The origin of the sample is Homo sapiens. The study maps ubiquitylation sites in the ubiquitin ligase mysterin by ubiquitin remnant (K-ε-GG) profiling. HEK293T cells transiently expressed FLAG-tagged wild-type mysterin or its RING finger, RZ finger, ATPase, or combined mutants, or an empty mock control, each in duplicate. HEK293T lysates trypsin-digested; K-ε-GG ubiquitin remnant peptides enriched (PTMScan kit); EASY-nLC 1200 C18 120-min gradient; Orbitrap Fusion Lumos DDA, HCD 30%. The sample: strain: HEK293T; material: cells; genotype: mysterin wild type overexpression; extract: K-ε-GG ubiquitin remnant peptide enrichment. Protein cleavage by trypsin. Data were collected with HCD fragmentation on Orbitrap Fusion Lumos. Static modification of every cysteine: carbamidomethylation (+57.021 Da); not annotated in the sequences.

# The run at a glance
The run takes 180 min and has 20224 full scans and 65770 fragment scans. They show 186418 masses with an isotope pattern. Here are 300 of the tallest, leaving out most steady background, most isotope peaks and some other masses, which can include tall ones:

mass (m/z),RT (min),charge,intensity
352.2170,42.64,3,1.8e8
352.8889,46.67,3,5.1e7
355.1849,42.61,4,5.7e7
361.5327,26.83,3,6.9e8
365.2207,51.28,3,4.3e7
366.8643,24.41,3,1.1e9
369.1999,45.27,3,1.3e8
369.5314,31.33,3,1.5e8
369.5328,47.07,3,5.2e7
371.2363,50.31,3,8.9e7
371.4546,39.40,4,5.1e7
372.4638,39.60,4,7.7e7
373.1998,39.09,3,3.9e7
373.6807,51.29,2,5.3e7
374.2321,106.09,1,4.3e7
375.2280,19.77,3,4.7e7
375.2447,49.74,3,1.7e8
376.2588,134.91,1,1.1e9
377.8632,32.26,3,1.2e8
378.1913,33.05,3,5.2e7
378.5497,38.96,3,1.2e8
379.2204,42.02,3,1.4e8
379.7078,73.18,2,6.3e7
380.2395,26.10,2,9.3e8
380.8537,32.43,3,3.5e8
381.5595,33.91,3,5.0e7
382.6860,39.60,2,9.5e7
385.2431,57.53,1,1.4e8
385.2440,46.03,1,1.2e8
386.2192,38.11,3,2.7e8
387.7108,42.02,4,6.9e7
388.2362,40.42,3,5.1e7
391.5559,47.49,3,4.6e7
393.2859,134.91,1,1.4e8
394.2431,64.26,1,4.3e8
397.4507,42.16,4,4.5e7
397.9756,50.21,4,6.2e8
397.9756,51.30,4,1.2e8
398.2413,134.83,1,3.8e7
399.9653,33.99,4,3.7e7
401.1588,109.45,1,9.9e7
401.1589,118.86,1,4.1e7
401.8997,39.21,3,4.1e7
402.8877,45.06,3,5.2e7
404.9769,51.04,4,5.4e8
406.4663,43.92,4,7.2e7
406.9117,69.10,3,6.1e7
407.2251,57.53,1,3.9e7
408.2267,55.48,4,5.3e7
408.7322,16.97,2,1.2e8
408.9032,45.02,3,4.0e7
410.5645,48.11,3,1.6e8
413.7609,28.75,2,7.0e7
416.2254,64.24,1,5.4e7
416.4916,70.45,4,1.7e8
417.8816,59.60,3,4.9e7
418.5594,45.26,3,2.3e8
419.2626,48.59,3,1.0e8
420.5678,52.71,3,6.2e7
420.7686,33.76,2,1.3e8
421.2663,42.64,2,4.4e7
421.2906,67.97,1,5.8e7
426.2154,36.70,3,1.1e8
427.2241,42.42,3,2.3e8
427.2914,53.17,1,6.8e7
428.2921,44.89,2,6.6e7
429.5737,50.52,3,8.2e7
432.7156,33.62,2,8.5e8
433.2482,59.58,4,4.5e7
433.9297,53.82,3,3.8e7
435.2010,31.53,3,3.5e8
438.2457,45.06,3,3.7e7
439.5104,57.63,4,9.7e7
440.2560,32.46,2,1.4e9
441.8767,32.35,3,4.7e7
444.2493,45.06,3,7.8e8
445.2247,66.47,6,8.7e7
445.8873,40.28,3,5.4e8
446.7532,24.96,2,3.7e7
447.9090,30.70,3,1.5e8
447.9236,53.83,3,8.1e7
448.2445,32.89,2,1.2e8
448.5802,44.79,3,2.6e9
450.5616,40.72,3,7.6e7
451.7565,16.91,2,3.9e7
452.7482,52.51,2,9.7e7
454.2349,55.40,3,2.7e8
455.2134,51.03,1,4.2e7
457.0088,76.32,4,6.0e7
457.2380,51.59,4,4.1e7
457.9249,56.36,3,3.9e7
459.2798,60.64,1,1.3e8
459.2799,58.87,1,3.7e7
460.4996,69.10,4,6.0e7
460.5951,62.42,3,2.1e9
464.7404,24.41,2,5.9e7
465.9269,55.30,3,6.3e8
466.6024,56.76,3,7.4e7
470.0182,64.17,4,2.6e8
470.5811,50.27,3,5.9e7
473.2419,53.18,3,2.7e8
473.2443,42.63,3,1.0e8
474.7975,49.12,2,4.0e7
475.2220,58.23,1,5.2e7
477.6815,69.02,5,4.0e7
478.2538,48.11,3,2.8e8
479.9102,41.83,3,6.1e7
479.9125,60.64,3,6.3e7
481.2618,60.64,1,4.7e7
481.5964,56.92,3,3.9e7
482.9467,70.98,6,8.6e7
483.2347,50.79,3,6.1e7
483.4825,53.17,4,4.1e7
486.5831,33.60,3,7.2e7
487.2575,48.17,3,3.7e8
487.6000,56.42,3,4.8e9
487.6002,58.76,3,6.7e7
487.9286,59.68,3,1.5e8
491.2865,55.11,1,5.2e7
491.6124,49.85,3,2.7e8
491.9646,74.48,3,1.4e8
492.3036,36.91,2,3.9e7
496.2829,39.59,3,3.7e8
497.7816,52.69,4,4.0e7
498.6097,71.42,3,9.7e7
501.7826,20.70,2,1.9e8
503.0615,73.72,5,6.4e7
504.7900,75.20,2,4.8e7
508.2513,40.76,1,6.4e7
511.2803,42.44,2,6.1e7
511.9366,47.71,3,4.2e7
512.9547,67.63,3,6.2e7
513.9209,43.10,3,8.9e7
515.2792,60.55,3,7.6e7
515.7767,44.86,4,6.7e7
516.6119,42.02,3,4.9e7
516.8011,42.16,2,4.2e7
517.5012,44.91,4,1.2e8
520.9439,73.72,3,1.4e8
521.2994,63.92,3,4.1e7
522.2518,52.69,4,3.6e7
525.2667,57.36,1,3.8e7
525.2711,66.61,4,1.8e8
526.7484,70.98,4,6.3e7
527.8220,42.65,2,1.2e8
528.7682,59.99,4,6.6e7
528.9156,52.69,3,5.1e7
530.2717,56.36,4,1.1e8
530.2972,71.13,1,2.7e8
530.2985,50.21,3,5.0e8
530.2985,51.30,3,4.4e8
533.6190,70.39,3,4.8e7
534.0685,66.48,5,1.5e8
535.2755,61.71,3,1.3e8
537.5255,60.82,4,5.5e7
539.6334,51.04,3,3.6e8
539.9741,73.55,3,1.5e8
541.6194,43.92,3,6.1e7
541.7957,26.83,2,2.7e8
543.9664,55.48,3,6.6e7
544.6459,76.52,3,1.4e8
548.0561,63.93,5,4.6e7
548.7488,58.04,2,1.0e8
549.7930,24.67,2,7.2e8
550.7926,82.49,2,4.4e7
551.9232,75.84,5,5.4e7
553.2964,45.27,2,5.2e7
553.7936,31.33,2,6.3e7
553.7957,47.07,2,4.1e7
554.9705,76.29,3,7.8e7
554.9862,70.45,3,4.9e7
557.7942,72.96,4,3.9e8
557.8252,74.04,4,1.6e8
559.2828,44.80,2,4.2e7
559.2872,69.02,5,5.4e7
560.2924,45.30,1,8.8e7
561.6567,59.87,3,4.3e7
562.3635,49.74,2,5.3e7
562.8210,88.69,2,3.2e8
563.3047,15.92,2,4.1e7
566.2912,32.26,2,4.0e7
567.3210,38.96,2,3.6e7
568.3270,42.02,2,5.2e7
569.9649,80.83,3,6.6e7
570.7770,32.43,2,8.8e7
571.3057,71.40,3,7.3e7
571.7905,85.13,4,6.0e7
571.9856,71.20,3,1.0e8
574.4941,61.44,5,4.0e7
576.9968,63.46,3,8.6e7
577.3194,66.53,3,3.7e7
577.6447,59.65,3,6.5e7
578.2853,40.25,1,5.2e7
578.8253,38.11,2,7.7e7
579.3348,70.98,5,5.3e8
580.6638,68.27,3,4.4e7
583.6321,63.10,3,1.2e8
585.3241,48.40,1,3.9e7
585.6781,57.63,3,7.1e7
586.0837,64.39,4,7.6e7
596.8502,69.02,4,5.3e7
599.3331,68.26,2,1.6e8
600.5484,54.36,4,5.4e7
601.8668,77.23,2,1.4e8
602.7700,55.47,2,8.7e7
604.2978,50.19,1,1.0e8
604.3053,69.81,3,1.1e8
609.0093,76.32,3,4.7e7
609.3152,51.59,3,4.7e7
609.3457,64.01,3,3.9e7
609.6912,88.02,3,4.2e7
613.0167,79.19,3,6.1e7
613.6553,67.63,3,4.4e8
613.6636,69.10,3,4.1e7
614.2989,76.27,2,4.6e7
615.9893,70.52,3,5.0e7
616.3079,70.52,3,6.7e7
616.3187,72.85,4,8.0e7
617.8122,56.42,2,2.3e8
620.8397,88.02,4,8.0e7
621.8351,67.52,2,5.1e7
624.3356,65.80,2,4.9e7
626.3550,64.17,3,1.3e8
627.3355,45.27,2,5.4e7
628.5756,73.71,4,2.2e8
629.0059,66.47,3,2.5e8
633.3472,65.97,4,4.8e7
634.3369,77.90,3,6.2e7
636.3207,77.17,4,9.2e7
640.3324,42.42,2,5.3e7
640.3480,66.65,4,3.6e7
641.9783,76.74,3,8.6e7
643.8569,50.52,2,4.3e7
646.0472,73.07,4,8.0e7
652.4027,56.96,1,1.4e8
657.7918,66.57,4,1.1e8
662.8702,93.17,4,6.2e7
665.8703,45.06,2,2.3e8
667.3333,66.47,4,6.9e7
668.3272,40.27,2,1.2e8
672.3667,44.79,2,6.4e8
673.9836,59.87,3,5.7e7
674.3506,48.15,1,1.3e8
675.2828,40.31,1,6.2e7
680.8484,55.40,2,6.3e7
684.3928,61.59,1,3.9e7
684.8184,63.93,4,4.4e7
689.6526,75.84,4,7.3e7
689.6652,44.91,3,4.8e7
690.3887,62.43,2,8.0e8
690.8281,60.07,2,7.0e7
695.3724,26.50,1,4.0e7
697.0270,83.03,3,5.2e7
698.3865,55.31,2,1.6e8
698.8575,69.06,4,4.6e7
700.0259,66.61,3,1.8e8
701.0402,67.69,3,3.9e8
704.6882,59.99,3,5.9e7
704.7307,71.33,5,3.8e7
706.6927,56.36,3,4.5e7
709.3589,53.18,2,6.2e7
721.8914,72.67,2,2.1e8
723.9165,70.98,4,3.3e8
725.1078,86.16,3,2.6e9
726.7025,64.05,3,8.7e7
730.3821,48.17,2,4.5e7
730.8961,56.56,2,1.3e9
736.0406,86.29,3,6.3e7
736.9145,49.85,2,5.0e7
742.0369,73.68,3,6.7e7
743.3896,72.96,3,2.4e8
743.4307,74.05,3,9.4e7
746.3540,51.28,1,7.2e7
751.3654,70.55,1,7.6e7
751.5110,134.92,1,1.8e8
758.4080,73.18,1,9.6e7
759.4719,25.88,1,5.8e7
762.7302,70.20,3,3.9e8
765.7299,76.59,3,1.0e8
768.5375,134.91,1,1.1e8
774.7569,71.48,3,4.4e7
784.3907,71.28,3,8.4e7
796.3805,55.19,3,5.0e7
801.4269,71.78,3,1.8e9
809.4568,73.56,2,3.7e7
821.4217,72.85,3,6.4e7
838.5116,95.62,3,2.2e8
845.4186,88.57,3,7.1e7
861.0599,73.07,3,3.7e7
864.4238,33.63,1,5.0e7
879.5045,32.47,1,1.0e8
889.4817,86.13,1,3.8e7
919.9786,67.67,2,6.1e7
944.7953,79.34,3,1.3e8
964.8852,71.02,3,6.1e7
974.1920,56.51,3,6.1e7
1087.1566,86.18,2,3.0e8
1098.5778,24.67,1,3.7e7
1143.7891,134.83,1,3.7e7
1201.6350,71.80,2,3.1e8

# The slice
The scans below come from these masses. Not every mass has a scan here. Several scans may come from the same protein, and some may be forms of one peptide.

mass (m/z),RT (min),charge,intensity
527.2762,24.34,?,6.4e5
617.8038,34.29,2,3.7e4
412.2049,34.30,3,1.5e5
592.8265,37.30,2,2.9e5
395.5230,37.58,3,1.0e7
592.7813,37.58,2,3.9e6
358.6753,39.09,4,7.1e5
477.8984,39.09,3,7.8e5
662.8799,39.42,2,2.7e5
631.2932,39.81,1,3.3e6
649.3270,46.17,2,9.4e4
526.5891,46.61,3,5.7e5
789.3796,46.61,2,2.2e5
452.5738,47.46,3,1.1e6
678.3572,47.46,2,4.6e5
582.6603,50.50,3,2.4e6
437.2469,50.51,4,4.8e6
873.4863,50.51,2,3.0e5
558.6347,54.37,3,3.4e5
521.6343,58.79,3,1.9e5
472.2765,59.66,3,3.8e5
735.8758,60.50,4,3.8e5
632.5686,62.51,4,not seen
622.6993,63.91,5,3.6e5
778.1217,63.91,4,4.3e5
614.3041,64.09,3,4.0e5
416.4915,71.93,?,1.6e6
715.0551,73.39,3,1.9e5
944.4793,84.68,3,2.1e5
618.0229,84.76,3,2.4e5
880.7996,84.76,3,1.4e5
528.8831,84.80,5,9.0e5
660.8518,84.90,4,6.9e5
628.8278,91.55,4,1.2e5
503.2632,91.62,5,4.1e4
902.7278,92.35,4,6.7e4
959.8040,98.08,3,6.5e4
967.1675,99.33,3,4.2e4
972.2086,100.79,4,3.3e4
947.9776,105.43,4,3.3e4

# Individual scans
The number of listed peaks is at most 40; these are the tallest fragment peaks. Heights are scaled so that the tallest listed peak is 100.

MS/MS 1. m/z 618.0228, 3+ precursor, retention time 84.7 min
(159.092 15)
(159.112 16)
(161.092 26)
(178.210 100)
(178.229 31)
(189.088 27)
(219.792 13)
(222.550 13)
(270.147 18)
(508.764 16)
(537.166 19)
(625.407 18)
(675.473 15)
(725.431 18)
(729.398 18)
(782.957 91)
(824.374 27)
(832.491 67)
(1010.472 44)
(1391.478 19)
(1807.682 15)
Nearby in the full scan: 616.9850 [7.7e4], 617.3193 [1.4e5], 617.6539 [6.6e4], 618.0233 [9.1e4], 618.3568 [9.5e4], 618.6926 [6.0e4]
Peaks accounted for: 625.407 = y(10)++ | 782.957 = y(13)++ +DAE | 832.491 = y(14)++ +V | 189.088 = b(2) +ST | 270.147 = b(3)-H2O | 161.092 = a(2)
Peptide: STVDAEAVHKLLTLIK(gg) (prob. 55%); else STVDAEAVHK(gg)LLTLIK (prob. 35%)

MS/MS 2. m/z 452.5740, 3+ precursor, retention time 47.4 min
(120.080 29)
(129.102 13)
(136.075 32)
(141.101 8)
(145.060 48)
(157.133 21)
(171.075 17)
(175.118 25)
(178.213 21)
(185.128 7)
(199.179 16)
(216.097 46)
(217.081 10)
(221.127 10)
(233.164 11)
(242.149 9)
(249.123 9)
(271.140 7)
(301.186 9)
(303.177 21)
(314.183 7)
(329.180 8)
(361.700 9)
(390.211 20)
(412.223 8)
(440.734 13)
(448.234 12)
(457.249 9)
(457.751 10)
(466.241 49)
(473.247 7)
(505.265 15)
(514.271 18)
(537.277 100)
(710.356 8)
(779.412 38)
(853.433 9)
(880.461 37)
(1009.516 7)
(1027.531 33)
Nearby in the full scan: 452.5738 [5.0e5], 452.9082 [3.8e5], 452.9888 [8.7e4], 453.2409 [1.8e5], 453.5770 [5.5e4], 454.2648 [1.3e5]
Peaks accounted for: 175.118 = y(1) +R | 303.177 = y(2) +Q | 466.241 = y(3) +Y | 537.277 = y(4) +A | 779.412 = y(5) +K(gg) | 390.211 = y(5)++ | 880.461 = y(6) +T | 440.734 = y(6)++ | 1027.531 = y(7) +F | 514.271 = y(7)++ | 145.060 = b(2) +SG | 216.097 = b(3) +A | 329.180 = b(4) +I | 1009.516 = y(7)-H2O | 505.265 = y(7)-H2O++ | 301.186 = a(4) | 157.133 = internal AI-CO | 185.128 = internal AI | 221.127 = internal FT-CO | 242.149 = internal GAI | 249.123 = internal FT | 314.183 = internal K(gg)A | 120.080 = Imm-F | 136.075 = Imm-Y
Peptide: SGAIFTK(gg)AYQR (prob. 99%)

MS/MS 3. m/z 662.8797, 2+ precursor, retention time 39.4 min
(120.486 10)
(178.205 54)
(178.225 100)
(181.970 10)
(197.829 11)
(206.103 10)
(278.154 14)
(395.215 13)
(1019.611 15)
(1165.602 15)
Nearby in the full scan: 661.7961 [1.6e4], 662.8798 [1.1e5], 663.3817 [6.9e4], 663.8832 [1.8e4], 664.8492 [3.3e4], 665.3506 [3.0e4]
Peaks accounted for: 278.154 = y(2) +MK | 395.215 = b(3) +RHT
Peptide: RHTPLSK(gg)LMK (prob. 60%); else anything else (prob. 40%)

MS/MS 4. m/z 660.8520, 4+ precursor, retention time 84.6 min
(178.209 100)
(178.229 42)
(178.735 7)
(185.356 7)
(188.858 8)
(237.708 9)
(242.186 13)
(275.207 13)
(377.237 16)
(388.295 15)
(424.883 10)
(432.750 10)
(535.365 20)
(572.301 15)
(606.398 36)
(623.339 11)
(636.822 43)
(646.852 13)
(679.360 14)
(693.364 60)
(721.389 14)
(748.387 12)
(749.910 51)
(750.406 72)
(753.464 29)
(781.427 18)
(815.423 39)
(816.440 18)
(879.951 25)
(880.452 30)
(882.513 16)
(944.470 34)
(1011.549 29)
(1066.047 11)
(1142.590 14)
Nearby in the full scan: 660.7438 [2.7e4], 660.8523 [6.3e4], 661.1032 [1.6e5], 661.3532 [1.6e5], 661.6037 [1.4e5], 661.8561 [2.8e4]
Peaks accounted for: 275.207 = y(2) +KK | 388.295 = y(3) +L | 535.365 = y(4) +F | 606.398 = y(5) +A | 753.464 = y(6) +F | 377.237 = y(6)++ | 882.513 = y(7) +E | 1011.549 = y(8) +E | 1142.590 = y(9) +M | 572.301 = b(9)++ | 636.822 = b(10)++ +E | 424.883 = b(10)+++ | 693.364 = b(11)++ +L | 749.910 = b(12)++ +L | 815.423 = b(13)++ +M | 879.951 = b(14)++ +E | 944.470 = b(15)++ +E | 432.750 = y(7)-H2O++ | 242.186 = internal LK | 750.406 = b(12)++ iso1 | 880.452 = b(14)++ iso1
Peptide: GK(gg)VLHEEHVELLMEEFAFLKK (prob. 99%)

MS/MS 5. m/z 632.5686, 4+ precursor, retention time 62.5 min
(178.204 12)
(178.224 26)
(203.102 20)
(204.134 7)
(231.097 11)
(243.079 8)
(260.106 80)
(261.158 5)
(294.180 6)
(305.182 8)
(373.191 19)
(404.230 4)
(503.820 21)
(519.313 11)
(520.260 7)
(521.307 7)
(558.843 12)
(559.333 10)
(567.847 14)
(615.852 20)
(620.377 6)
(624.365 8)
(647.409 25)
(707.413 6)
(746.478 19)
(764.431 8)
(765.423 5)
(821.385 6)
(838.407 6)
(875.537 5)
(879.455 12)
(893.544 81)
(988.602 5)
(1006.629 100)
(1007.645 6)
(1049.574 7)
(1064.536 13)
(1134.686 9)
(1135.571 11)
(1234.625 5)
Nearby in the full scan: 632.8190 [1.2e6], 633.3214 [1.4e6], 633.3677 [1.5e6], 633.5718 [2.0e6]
Peaks accounted for: 294.180 = y(2) +FK | 521.307 = y(4) +VQ | 261.158 = y(4)++ | 620.377 = y(5) +V | 707.413 = y(6) +S | 764.431 = y(7) +G | 879.455 = y(8) +D | 1064.536 = y(10) +GQ | 1135.571 = y(11) +A | 231.097 = b(2) +TE | 404.230 = y(3)-H2O | 203.102 = a(2)
Peptide: TENNDHINLK(gg)VAGQDGSVVQFK (prob. 90%)
Likely co-fragmented peptide: MQIFVKTLTGK, 2+, precursor 633.37. Ions: 204.134 = y(2) | 260.106 = b(2) | 305.182 = y(3) | 373.191 = b(3) | 519.313 = y(5) | 520.260 = b(4) | 647.409 = y(6) | 746.478 = y(7) | 893.544 = y(8) | 1006.629 = y(9) | 1134.686 = y(10)

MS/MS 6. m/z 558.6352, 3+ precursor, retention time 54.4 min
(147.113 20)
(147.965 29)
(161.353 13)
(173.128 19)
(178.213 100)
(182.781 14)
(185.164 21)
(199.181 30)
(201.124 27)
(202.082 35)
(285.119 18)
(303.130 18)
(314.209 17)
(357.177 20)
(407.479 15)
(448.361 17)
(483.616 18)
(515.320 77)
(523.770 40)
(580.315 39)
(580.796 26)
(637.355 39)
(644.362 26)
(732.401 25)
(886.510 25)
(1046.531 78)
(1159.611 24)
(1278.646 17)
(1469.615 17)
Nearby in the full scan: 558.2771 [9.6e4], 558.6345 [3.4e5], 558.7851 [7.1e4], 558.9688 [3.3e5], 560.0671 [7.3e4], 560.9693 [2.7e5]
Peaks accounted for: 147.113 = y(1) +K | 515.320 = y(5) | 644.362 = y(6) +E | 886.510 = y(7) +K(gg) | 1046.531 = y(8) +C | 523.770 = y(8)++ | 1159.611 = y(9) +I | 580.315 = y(9)++ | 202.082 = b(2) +SN | 303.130 = b(3) +T | 201.124 = y(4)-NH3++ | 285.119 = b(3)-H2O | 314.209 = internal TVL
Peptide: SNTVLICK(gg)EPTGLK (prob. 99%)

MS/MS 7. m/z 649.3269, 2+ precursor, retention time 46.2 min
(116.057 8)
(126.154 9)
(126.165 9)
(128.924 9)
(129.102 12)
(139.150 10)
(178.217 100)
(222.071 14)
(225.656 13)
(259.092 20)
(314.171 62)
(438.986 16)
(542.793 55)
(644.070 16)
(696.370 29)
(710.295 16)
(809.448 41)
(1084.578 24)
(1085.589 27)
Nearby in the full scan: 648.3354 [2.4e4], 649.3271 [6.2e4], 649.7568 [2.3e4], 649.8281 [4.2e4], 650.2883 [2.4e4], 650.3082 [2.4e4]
Peaks accounted for: 696.370 = y(5) | 809.448 = y(6) +L | 259.092 = b(2) +EE | 129.102 = y(1)-H2O
Peptide: EEMVLSGK(gg)YK (prob. 85%); else anything else (prob. 15%)

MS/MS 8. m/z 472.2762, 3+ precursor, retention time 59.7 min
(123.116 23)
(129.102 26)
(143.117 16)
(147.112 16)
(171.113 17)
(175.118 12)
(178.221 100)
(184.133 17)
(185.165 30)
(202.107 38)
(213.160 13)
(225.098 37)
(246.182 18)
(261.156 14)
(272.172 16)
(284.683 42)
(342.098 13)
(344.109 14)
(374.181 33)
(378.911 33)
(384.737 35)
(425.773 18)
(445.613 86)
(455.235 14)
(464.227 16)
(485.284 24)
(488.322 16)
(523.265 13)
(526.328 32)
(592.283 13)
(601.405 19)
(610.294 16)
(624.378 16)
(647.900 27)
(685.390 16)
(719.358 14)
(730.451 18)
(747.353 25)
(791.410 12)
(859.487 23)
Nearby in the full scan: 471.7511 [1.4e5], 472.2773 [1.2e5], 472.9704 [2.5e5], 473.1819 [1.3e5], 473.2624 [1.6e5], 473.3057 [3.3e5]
Peaks accounted for: 147.112 = y(1) +K | 246.182 = y(2) +V | 488.322 = y(3) +K(gg) | 601.405 = y(4) +L | 730.451 = y(5) +E | 859.487 = y(6) +E | 213.160 = b(2) +IV | 685.390 = b(6) | 129.102 = y(1)-H2O | 185.165 = a(2)
Peptide: IVETIEELK(gg)VK (prob. 98%)

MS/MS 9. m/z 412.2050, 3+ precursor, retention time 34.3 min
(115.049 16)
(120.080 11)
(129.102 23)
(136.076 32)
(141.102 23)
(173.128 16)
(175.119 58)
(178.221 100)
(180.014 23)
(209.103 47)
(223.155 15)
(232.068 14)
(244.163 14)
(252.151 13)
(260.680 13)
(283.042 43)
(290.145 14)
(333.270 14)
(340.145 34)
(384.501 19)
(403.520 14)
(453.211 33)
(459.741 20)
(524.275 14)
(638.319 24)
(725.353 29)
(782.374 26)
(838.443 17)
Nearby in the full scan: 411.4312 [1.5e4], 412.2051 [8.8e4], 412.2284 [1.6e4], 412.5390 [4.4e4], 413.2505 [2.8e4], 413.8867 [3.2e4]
Peaks accounted for: 175.119 = y(1) +R | 290.145 = y(2) +D | 453.211 = y(3) +Y | 782.374 = y(5) +SK(gg) | 340.145 = b(3) +MAH | 136.076 = Imm-Y
Peptide: MAHISK(gg)YDR (prob. 99%)

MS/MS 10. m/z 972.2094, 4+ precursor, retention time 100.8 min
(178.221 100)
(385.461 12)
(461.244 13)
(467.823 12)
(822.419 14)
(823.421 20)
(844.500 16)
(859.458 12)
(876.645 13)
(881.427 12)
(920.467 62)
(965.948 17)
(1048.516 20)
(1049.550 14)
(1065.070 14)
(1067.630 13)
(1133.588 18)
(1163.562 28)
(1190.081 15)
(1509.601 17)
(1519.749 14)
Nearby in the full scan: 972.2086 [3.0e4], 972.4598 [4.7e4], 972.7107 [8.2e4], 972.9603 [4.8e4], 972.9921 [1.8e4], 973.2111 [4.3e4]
Peaks accounted for: 823.421 = y(6) | 920.467 = y(7) +P | 1048.516 = y(8) +Q | 1163.562 = y(9) +D | 1509.601 = b(13)
Peptide: SKDEEADNDNYEVLFNLEELK(gg)LDQPFIDCIR (prob. 55%); else SK(gg)DEEADNDNYEVLFNLEELKLDQPFIDCIR (prob. 5%); else anything else (prob. 40%)

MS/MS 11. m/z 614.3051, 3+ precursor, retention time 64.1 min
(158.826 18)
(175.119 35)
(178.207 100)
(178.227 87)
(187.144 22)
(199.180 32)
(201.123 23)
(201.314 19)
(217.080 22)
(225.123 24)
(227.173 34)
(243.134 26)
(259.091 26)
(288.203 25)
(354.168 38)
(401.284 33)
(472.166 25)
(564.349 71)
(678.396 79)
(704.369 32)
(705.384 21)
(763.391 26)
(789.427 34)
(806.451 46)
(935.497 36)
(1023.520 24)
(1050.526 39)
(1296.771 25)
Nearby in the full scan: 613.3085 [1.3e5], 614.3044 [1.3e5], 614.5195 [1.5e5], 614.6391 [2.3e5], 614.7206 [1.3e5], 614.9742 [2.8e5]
Peaks accounted for: 175.119 = y(1) +R | 288.203 = y(2) +L | 401.284 = y(3) +I | 564.349 = y(4) +Y | 678.396 = y(5) +N | 806.451 = y(6) +Q | 935.497 = y(7) +E | 1050.526 = y(8) +D | 789.427 = y(6)-NH3
Peptide: CQK(gg)FIDEQNYILR (prob. 99%)

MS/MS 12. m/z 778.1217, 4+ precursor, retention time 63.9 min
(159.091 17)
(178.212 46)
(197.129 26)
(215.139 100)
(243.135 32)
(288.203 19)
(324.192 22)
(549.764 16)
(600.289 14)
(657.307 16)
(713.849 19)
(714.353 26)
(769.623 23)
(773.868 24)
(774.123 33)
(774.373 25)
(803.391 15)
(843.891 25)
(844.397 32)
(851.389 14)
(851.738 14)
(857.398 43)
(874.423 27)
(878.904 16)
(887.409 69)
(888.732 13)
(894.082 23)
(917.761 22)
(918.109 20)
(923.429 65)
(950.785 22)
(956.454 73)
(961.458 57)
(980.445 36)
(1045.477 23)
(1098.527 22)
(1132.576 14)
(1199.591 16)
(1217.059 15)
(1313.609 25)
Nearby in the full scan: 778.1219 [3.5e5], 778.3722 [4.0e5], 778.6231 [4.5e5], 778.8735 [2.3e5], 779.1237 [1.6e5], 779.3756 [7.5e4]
Peaks accounted for: 288.203 = y(2) +IR | 803.391 = y(6) | 874.423 = y(7) +A | 961.458 = y(8) +S | 1098.527 = y(9) +H | 549.764 = y(9)++ | 600.289 = y(10)++ +T | 1313.609 = y(11) +N | 657.307 = y(11)++ | 713.849 = y(12)++ +I | 843.891 = y(14)++ +EM | 887.409 = y(15)++ +S | 980.445 = y(16)++ +W | 923.429 = y(22)+++ | 956.454 = y(23)+++ +V | 243.135 = b(2) +EI | 857.398 = y(7)-NH3 | 878.904 = y(15)-NH3++ | 324.192 = b(3)-H2O | 1132.576 = b(9)-H2O | 215.139 = a(2) | 773.868 = precursor-NH3++++ | 159.091 = Imm-W | 714.353 = y(12)++ iso1 | 774.123 = precursor-NH3++++ iso1 | 774.373 = precursor-NH3++++ iso2 | 844.397 = y(14)++ iso1
Peptide: EIVAQHTK(gg)EWSEMINTHSAEEQEIR (prob. 99%)

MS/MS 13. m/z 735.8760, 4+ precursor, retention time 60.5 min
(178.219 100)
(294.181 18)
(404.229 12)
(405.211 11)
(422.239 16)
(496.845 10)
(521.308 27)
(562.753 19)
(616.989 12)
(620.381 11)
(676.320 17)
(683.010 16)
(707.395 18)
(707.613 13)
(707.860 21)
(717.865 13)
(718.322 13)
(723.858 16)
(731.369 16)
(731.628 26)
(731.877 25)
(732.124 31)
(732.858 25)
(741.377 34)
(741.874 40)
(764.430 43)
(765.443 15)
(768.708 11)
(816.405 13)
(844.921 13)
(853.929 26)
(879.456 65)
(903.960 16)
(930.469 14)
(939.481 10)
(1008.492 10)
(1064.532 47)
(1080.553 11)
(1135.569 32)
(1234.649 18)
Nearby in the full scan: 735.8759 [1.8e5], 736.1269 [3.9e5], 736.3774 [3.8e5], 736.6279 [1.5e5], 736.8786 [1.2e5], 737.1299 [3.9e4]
Compared with scan 5, the neutral mass is about 413.23 Da heavier. The peaks in common include scan 5's y(2), y(4), y(5), y(7), y(8), y(10) and y(11).
Peaks accounted for: 294.181 = y(2) +FK | 422.239 = y(3) +Q | 521.308 = y(4) +V | 620.381 = y(5) +V | 764.430 = y(7) +GS | 879.456 = y(8) +D | 1064.532 = y(10) +GQ | 1135.569 = y(11) +A | 1234.649 = y(12) +V | 562.753 = b(10)++ | 676.320 = b(12)++ +IN | 732.858 = b(13)++ +L | 853.929 = b(14)++ +K(gg) | 404.229 = y(3)-H2O | 405.211 = y(3)-NH3 | 723.858 = b(13)-H2O++ | 844.921 = b(14)-H2O++ | 930.469 = b(16)-NH3++ | 731.369 = precursor-H2O++++ | 731.628 = precursor-NH3++++ | 731.877 = precursor-NH3++++ iso1 | 732.124 = precursor-NH3++++ iso2
Peptide: EGVKTENNDHINLK(gg)VAGQDGSVVQFK (prob. 99%)

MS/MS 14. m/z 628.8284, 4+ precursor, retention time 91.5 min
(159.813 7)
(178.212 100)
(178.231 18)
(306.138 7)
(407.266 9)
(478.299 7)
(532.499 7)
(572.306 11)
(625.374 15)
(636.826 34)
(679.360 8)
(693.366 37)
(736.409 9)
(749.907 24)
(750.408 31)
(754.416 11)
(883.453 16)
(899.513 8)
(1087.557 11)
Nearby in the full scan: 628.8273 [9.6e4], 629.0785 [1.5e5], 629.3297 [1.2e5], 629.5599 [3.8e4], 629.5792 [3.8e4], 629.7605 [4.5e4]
Compared with scan 4, this peptide measures about 128.09 Da lighter. Recurring here: that scan's b(9)++, b(10)++, b(11)++ and b(12)++. Shifted by that mass: scan 4's y(4) to 407.266 (y(3) here), y(5) to 478.299 (y(4) here), y(6) to 625.374 (y(5) here), y(7) to 754.416 (y(6) here), y(8) to 883.453 (y(7) here).
Peaks accounted for: 407.266 = y(3) +FLK | 478.299 = y(4) +A | 625.374 = y(5) +F | 754.416 = y(6) +E | 883.453 = y(7) +E | 572.306 = b(9)++ | 636.826 = b(10)++ +E | 693.366 = b(11)++ +L | 749.907 = b(12)++ +L | 736.409 = y(6)-H2O | 750.408 = b(12)++ iso1
Peptide: GK(gg)VLHEEHVELLMEEFAFLK (prob. 90%)

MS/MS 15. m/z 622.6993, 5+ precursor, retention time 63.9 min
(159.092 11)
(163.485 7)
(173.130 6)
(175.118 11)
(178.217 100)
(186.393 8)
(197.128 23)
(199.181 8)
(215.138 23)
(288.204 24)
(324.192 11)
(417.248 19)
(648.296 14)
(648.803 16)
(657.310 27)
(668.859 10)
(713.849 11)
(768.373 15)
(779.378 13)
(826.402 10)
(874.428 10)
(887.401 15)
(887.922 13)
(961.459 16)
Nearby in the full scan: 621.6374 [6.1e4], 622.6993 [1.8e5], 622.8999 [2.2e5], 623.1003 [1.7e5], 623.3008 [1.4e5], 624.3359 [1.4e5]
Same neutral mass as scan 12, at another charge and at about the same time. Shared peaks include scan 12's y(2), y(7), y(8), y(11)++, y(12)++ and y(15)++.
Peaks accounted for: 175.118 = y(1) +R | 288.204 = y(2) +I | 417.248 = y(3) +E | 874.428 = y(7) | 961.459 = y(8) +S | 657.310 = y(11)++ +NTH | 713.849 = y(12)++ +I | 779.378 = y(13)++ +M | 887.401 = y(15)++ +SE | 648.296 = y(11)-H2O++ | 648.803 = y(11)-NH3++ | 324.192 = b(3)-H2O | 768.373 = b(12)-NH3++ | 215.138 = a(2) | 159.092 = Imm-W
Peptide: EIVAQHTK(gg)EWSEMINTHSAEEQEIR (prob. 90%)

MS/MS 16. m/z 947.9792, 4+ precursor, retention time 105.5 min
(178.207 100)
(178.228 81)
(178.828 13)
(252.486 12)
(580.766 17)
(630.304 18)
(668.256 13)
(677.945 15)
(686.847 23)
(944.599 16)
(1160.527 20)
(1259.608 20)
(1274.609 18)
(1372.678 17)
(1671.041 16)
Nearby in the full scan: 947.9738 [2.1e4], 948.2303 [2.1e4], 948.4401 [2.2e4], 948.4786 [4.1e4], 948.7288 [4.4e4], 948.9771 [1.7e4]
Peaks accounted for: 1274.609 = y(12) | 1160.527 = b(10) | 580.766 = b(10)++ | 1259.608 = b(11) +V | 630.304 = b(11)++ | 1372.678 = b(12) +L | 686.847 = b(12)++
Peptide: M(ox)LAEDELRDAVLLVFANK(gg)QDLPNAMNAAEITDK (prob. 60%); else anything else (prob. 40%)

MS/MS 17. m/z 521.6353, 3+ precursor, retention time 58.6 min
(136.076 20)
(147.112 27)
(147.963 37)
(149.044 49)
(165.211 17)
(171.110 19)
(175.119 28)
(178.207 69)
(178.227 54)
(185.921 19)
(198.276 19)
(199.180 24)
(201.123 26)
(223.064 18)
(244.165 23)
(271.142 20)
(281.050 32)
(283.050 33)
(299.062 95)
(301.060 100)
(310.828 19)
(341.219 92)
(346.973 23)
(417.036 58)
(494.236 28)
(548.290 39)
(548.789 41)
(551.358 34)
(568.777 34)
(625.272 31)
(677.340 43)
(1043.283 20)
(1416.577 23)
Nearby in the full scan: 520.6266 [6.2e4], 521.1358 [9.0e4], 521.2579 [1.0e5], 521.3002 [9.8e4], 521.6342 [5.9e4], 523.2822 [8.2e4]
Peaks accounted for: none made
Peptide: no reliable match

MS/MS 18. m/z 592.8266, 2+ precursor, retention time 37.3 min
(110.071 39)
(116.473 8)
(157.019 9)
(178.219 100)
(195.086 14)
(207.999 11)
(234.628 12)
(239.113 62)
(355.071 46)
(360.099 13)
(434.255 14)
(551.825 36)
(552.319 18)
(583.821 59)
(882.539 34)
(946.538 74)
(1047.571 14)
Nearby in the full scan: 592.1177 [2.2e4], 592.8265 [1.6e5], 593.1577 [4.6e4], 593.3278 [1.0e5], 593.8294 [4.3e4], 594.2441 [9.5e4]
Peaks accounted for: 946.538 = y(7) | 1047.571 = y(8) +T | 239.113 = b(2) +HT | 882.539 = y(7)-CH4SO | 583.821 = precursor-H2O++ | 110.071 = Imm-H
Peptide: HTPLSK(gg)LM(ox)K (prob. 60%); else HTPLSKLM(ox)K(gg) (prob. 30%)

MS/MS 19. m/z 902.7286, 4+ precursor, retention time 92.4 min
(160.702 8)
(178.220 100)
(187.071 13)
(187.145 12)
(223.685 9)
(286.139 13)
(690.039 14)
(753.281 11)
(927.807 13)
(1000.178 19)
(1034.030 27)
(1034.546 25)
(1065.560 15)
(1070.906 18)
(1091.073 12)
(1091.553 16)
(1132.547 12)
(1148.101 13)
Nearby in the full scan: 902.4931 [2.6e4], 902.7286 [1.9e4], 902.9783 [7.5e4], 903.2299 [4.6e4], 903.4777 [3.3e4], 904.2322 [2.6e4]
Peaks accounted for: 1034.030 = y(19)++ | 1148.101 = y(21)++ +DL | 187.071 = b(2) +DA | 286.139 = b(3) +V
Peptide: DAVLLVFANK(gg)QDLPNAM(ox)NAAEITDKLGLHSLR (prob. 50%); else DAVLLVFANKQDLPNAM(ox)NAAEITDK(gg)LGLHSLR (prob. 10%); else anything else (prob. 40%)

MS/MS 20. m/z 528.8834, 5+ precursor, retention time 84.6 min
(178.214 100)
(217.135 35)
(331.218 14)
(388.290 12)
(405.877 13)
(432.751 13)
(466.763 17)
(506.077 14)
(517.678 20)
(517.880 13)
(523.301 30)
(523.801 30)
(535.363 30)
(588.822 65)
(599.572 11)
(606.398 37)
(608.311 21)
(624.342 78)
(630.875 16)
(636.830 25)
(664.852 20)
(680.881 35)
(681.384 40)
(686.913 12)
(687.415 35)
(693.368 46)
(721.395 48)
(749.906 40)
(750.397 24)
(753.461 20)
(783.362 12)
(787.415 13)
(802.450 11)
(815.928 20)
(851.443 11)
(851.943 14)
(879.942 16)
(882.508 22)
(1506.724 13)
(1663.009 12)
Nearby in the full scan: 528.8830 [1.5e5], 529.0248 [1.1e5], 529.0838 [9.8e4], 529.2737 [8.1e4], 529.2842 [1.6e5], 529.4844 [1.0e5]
Same neutral mass as scan 4, in a different charge state and at about the same time. Recurring here: scan 4's b(11)++, b(12)++, b(14)++, y(3), y(4), y(5), y(6) and y(7).
Peaks accounted for: 388.290 = y(3) +LKK | 535.363 = y(4) +F | 606.398 = y(5) +A | 753.461 = y(6) +F | 882.508 = y(7) +E | 217.135 = b(5)+++ | 636.830 = b(10)++ | 693.368 = b(11)++ +L | 749.906 = b(12)++ +L | 879.942 = b(14)++ +ME | 432.751 = y(7)-H2O++
Peptide: GK(gg)VLHEEHVELLMEEFAFLKK (prob. 90%)

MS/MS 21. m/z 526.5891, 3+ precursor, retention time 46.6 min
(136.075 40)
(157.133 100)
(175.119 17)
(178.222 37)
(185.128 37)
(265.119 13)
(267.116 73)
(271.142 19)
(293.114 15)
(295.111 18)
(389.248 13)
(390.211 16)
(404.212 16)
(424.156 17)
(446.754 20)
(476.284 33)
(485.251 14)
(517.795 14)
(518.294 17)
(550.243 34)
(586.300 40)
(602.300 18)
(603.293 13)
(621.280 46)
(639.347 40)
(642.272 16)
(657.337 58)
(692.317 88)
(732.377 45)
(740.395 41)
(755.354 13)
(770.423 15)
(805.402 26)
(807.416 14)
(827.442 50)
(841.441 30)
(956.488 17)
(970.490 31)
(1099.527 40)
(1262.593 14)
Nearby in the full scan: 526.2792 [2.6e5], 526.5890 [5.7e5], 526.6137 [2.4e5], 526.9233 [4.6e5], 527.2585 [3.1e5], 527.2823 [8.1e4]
Peaks accounted for: 389.248 = y(2) +K(gg)K | 476.284 = y(3) +S | 639.347 = y(4) +Y | 740.395 = y(5) +T | 841.441 = y(6) +T | 970.490 = y(7) +E | 1099.527 = y(8) +E | 1262.593 = y(9) +Y | 185.128 = b(2) +AI | 157.133 = a(2) | 424.156 = internal MYE | 136.075 = Imm-Y
Peptide: AIMYEETTYSK(gg)K (prob. 85%); else AIMYEETTYSKK(gg) (prob. 15%)

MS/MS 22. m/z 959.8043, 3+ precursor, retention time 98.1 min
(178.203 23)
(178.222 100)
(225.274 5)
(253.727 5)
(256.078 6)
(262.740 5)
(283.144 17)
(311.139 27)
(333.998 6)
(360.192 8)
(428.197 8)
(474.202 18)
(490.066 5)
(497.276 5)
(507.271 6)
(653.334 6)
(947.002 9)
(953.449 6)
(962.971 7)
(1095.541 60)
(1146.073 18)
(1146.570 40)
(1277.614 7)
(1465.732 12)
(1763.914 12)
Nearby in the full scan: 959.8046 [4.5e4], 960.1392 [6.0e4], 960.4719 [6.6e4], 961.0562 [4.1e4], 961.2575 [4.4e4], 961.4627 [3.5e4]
Peaks accounted for: 1277.614 = y(11) | 1465.732 = y(13) +ST | 1095.541 = y(20)++ | 1146.073 = y(21)++ +T | 311.139 = b(2) +YF | 474.202 = b(3) +Y | 953.449 = y(17)-NH3++ | 283.144 = a(2) | 428.197 = internal PGIC | 1146.570 = y(21)++ iso1
Peptide: YFYITPGICPSLSTMKAIVECAGGK(gg) (prob. 85%); else YFYITPGICPSLSTMK(gg)AIVECAGGK (prob. 5%)

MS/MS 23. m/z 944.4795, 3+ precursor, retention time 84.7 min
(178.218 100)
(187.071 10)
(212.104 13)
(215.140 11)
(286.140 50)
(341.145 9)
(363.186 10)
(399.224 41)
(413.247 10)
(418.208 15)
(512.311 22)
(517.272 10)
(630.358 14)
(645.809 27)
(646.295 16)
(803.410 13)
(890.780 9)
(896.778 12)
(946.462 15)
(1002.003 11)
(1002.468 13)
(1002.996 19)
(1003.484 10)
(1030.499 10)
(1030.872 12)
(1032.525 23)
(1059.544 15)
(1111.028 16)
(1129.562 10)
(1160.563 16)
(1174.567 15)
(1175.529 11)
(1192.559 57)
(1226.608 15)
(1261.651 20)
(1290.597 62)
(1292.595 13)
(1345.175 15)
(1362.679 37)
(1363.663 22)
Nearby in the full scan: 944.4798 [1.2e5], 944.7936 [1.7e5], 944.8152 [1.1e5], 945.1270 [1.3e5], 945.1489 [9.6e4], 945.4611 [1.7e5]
Peaks accounted for: 363.186 = y(3) +TDK | 1290.597 = y(12) | 645.809 = y(12)++ | 1111.028 = y(19)++ | 1160.563 = y(20)++ +V | 187.071 = b(2) +DA | 286.140 = b(3) +V | 399.224 = b(4) +L | 512.311 = b(5) +L | 1175.529 = y(11)-H2O | 1226.608 = b(22)-NH3++
Peptide: DAVLLVFANK(gg)QDLPNAM(ox)NAAEITDK (prob. 90%)

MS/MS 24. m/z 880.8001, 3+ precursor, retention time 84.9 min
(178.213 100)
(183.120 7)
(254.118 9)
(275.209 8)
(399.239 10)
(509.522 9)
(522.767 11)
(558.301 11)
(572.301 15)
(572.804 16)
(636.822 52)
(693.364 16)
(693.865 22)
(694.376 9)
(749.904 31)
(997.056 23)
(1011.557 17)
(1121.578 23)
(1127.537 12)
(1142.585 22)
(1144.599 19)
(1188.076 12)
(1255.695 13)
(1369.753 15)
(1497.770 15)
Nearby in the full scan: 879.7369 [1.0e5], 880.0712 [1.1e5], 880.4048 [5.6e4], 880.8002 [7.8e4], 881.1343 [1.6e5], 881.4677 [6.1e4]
The same neutral mass as scan 4, in a different charge state and at about the same time. The peaks in common include that scan's b(9)++, b(10)++, b(11)++, b(12)++, y(2), y(8) and y(9).
Peaks accounted for: 275.209 = y(2) +KK | 1011.557 = y(8) | 1142.585 = y(9) +M | 1255.695 = y(10) +L | 1121.578 = y(18)++ | 399.239 = b(3) +GK(gg)V | 522.767 = b(8)++ | 572.301 = b(9)++ +V | 636.822 = b(10)++ +E | 693.364 = b(11)++ +L | 749.904 = b(12)++ +L | 572.804 = b(9)++ iso1 | 693.865 = b(11)++ iso1
Peptide: GK(gg)VLHEEHVELLMEEFAFLKK (prob. 90%)

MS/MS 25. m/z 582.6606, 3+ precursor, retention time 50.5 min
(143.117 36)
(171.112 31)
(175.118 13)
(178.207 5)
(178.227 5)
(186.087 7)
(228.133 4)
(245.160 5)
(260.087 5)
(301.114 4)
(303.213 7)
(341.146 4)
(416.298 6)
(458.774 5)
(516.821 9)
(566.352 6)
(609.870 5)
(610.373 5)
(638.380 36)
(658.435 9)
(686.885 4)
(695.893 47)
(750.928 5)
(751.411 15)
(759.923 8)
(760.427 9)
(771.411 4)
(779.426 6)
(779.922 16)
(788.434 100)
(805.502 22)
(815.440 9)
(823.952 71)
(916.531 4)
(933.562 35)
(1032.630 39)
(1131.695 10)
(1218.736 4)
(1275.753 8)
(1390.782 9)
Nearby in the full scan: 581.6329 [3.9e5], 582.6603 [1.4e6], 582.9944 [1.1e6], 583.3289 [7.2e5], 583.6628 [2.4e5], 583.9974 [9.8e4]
Peaks accounted for: 175.118 = y(1) +R | 303.213 = y(2) +K | 416.298 = y(3) +I | 658.435 = y(4) +K(gg) | 805.502 = y(5) +F | 933.562 = y(6) +Q | 1032.630 = y(7) +V | 516.821 = y(7)++ | 1131.695 = y(8) +V | 566.352 = y(8)++ | 1218.736 = y(9) +S | 609.870 = y(9)++ | 1275.753 = y(10) +G | 638.380 = y(10)++ | 1390.782 = y(11) +D | 695.893 = y(11)++ | 759.923 = y(12)++ +Q | 788.434 = y(13)++ +G | 823.952 = y(14)++ +A | 171.112 = b(2) +VA | 228.133 = b(3) +G | 916.531 = y(6)-NH3 | 458.774 = y(6)-NH3++ | 686.885 = y(11)-H2O++ | 751.411 = y(12)-NH3++ | 779.426 = y(13)-H2O++ | 779.922 = y(13)-NH3++ | 815.440 = y(14)-NH3++ | 143.117 = a(2) | 186.087 = internal GQ | 260.087 = internal DGS | 301.114 = internal GQD | 610.373 = y(9)++ iso1 | 760.427 = y(12)++ iso1
Peptide: VAGQDGSVVQFK(gg)IKR (prob. 98%)

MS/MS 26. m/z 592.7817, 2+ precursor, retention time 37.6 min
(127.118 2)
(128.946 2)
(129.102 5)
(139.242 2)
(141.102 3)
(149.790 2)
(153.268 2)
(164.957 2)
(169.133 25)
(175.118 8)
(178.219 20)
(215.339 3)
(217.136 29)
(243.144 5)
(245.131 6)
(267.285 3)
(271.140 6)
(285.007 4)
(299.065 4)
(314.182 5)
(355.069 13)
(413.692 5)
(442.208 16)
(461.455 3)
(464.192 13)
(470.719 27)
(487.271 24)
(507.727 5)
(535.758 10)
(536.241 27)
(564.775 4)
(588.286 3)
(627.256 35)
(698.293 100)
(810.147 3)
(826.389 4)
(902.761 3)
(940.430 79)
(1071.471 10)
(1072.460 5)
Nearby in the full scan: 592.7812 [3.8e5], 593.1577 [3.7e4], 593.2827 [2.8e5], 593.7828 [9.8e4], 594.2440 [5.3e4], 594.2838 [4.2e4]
Peaks accounted for: 175.118 = y(1) +R | 464.192 = y(3) +CE | 627.256 = y(4) +Y | 698.293 = y(5) +A | 940.430 = y(6) +K(gg) | 470.719 = y(6)++ | 1071.471 = y(7) +M | 536.241 = y(7)++ | 245.131 = b(2) +LM | 487.271 = b(3) +K(gg) | 217.136 = a(2) | 314.182 = internal K(gg)A
Peptide: LMK(gg)AYCER (prob. 99%)

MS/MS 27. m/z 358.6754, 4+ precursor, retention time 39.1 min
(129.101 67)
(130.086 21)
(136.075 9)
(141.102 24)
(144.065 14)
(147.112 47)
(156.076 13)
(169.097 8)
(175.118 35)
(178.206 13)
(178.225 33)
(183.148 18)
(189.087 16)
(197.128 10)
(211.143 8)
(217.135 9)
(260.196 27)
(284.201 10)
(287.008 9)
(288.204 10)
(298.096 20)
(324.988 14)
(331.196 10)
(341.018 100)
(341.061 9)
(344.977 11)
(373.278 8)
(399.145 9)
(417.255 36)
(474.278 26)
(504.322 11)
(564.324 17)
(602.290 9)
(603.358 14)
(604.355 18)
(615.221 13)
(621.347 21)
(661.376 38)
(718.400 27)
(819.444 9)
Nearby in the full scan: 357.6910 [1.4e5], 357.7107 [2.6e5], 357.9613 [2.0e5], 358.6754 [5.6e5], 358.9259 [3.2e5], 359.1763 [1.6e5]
Peaks accounted for: 175.118 = y(1) +R | 417.255 = y(2) +K(gg) | 474.278 = y(3) +G | 621.347 = y(4) +F | 718.400 = y(5) +P | 819.444 = y(6) +T
Peptide: VDTCHTPFGK(gg)R (prob. 99%)

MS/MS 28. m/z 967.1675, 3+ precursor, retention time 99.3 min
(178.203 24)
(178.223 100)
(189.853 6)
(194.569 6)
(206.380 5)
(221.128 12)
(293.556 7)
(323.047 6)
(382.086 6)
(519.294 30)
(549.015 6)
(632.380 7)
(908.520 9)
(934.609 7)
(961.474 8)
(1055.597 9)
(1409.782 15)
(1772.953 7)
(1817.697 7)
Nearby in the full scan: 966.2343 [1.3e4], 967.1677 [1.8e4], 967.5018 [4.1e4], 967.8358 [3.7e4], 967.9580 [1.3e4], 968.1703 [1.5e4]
Peaks accounted for: 519.294 = y(4) | 632.380 = y(5) +L | 908.520 = y(7) +YI | 1055.597 = y(8) +F | 1409.782 = y(12) | 221.128 = a(2)
Peptide: TFTANQIDEIK(gg)DPSGLFYILPFQK (prob. 60%); else anything else (prob. 40%)

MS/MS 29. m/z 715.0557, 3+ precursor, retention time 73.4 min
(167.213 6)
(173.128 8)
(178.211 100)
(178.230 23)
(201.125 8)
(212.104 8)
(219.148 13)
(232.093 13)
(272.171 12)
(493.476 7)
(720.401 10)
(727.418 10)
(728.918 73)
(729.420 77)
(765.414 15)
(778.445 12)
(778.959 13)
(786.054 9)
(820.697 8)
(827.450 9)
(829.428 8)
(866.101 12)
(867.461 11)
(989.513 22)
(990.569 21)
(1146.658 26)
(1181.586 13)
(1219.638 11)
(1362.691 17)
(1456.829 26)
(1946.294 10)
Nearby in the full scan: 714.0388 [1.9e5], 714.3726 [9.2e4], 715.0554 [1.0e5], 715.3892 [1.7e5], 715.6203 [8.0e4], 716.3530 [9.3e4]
Peaks accounted for: 990.569 = y(7) | 1146.658 = y(9) +GV | 1456.829 = y(12) +PNV | 728.918 = y(12)++ | 778.445 = y(13)++ +V | 232.093 = b(3) +SGS | 720.401 = y(12)-NH3++ | 729.420 = y(12)++ iso1
Peptide: SGSLENVPNVGVNK(gg)NIFLK (prob. 65%); else SGSLENVPNVGVNKNIFLK(gg) (prob. 25%)

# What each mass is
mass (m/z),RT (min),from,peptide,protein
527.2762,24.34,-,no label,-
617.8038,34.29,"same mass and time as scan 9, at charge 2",MAHISK(gg)YDR,MSH6
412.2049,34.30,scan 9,MAHISK(gg)YDR,MSH6
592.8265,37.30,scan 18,HTPLSK(gg)LM(ox)K (site uncertain),SUMO2 (or a close relative)
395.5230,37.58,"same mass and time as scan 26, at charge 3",LMK(gg)AYCER,SUMO2 (or a close relative)
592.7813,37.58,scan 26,LMK(gg)AYCER,SUMO2 (or a close relative)
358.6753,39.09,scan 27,VDTCHTPFGK(gg)R,MSH6
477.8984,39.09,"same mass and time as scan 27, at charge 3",VDTCHTPFGK(gg)R,MSH6
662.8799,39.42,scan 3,RHTPLSK(gg)LMK (uncertain),"SUMO2 (or a close relative), if the peptide is right"
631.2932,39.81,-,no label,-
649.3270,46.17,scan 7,EEMVLSGK(gg)YK,ACTR6
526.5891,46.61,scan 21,AIMYEETTYSK(gg)K (site uncertain),MSH6
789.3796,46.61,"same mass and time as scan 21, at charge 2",AIMYEETTYSK(gg)K (site uncertain),MSH6
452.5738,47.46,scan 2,SGAIFTK(gg)AYQR,MSH6
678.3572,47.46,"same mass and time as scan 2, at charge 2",SGAIFTK(gg)AYQR,MSH6
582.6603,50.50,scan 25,VAGQDGSVVQFK(gg)IKR,SUMO2 (or a close relative)
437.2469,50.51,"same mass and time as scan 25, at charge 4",VAGQDGSVVQFK(gg)IKR,SUMO2 (or a close relative)
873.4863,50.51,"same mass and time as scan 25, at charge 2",VAGQDGSVVQFK(gg)IKR,SUMO2 (or a close relative)
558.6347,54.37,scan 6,SNTVLICK(gg)EPTGLK,PAXIP1
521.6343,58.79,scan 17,no label,-
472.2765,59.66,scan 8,IVETIEELK(gg)VK,ZMYM3
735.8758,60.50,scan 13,EGVKTENNDHINLK(gg)VAGQDGSVVQFK,SUMO2
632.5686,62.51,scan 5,TENNDHINLK(gg)VAGQDGSVVQFK,SUMO2
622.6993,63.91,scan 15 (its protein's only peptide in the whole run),EIVAQHTK(gg)EWSEMINTHSAEEQEIR,PLCB4 (rests on one peptide)
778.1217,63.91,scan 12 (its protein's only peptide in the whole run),EIVAQHTK(gg)EWSEMINTHSAEEQEIR,PLCB4 (rests on one peptide)
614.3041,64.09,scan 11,CQK(gg)FIDEQNYILR,PAXIP1
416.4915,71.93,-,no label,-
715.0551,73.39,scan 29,SGSLENVPNVGVNK(gg)NIFLK (site uncertain),BLVRA
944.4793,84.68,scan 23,DAVLLVFANK(gg)QDLPNAM(ox)NAAEITDK,ARF1 (or a close relative)
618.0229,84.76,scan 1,STVDAEAVHKLLTLIK(gg) (site uncertain),MSH6
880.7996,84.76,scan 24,GK(gg)VLHEEHVELLMEEFAFLKK,BLVRA
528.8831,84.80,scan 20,GK(gg)VLHEEHVELLMEEFAFLKK,BLVRA
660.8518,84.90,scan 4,GK(gg)VLHEEHVELLMEEFAFLKK,BLVRA
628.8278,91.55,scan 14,GK(gg)VLHEEHVELLMEEFAFLK,BLVRA
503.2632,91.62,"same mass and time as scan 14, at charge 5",GK(gg)VLHEEHVELLMEEFAFLK,BLVRA
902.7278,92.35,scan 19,DAVLLVFANK(gg)QDLPNAM(ox)NAAEITDKLGLHSLR (uncertain),"ARF1 (or a close relative), if the peptide is right"
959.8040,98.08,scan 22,YFYITPGICPSLSTMKAIVECAGGK(gg) (site uncertain),PAXIP1
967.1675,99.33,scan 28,TFTANQIDEIK(gg)DPSGLFYILPFQK (uncertain),"ACTR6, if the peptide is right"
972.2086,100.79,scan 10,SKDEEADNDNYEVLFNLEELK(gg)LDQPFIDCIR (uncertain),"PREPL, if the peptide is right"
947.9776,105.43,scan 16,M(ox)LAEDELRDAVLLVFANK(gg)QDLPNAMNAAEITDK (uncertain),"ARF1 (or a close relative), if the peptide is right"

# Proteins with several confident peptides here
- Scans 1, 2, 9, 21 and 27: 5 peptides of DNA mismatch repair protein Msh6 (MSH6, P52701). These scans cover residues 499-507, 722-732, 762-772, 842-853 and 1343-1358 of its 1360 residues.
- Scans 4, 14, 20, 24 and 29: 3 peptides of Biliverdin reductase A (BLVRA, P53004). These scans cover residues 118-138 and 235-253 of its 296 residues.
- Scans 5, 13, 18, 25 and 26: 5 peptides of Small ubiquitin-related modifier 2 (SUMO2, P61956). These scans cover residues 8-50 of its 95 residues. 3 of the peptides could also come from a close relative. Scan 3 may belong here too.
- Scans 6, 11 and 22: 3 peptides of PAX-interacting protein 1 (PAXIP1, Q6ZW49). These scans cover residues 742-755, 936-948 and 977-1001 of its 1069 residues.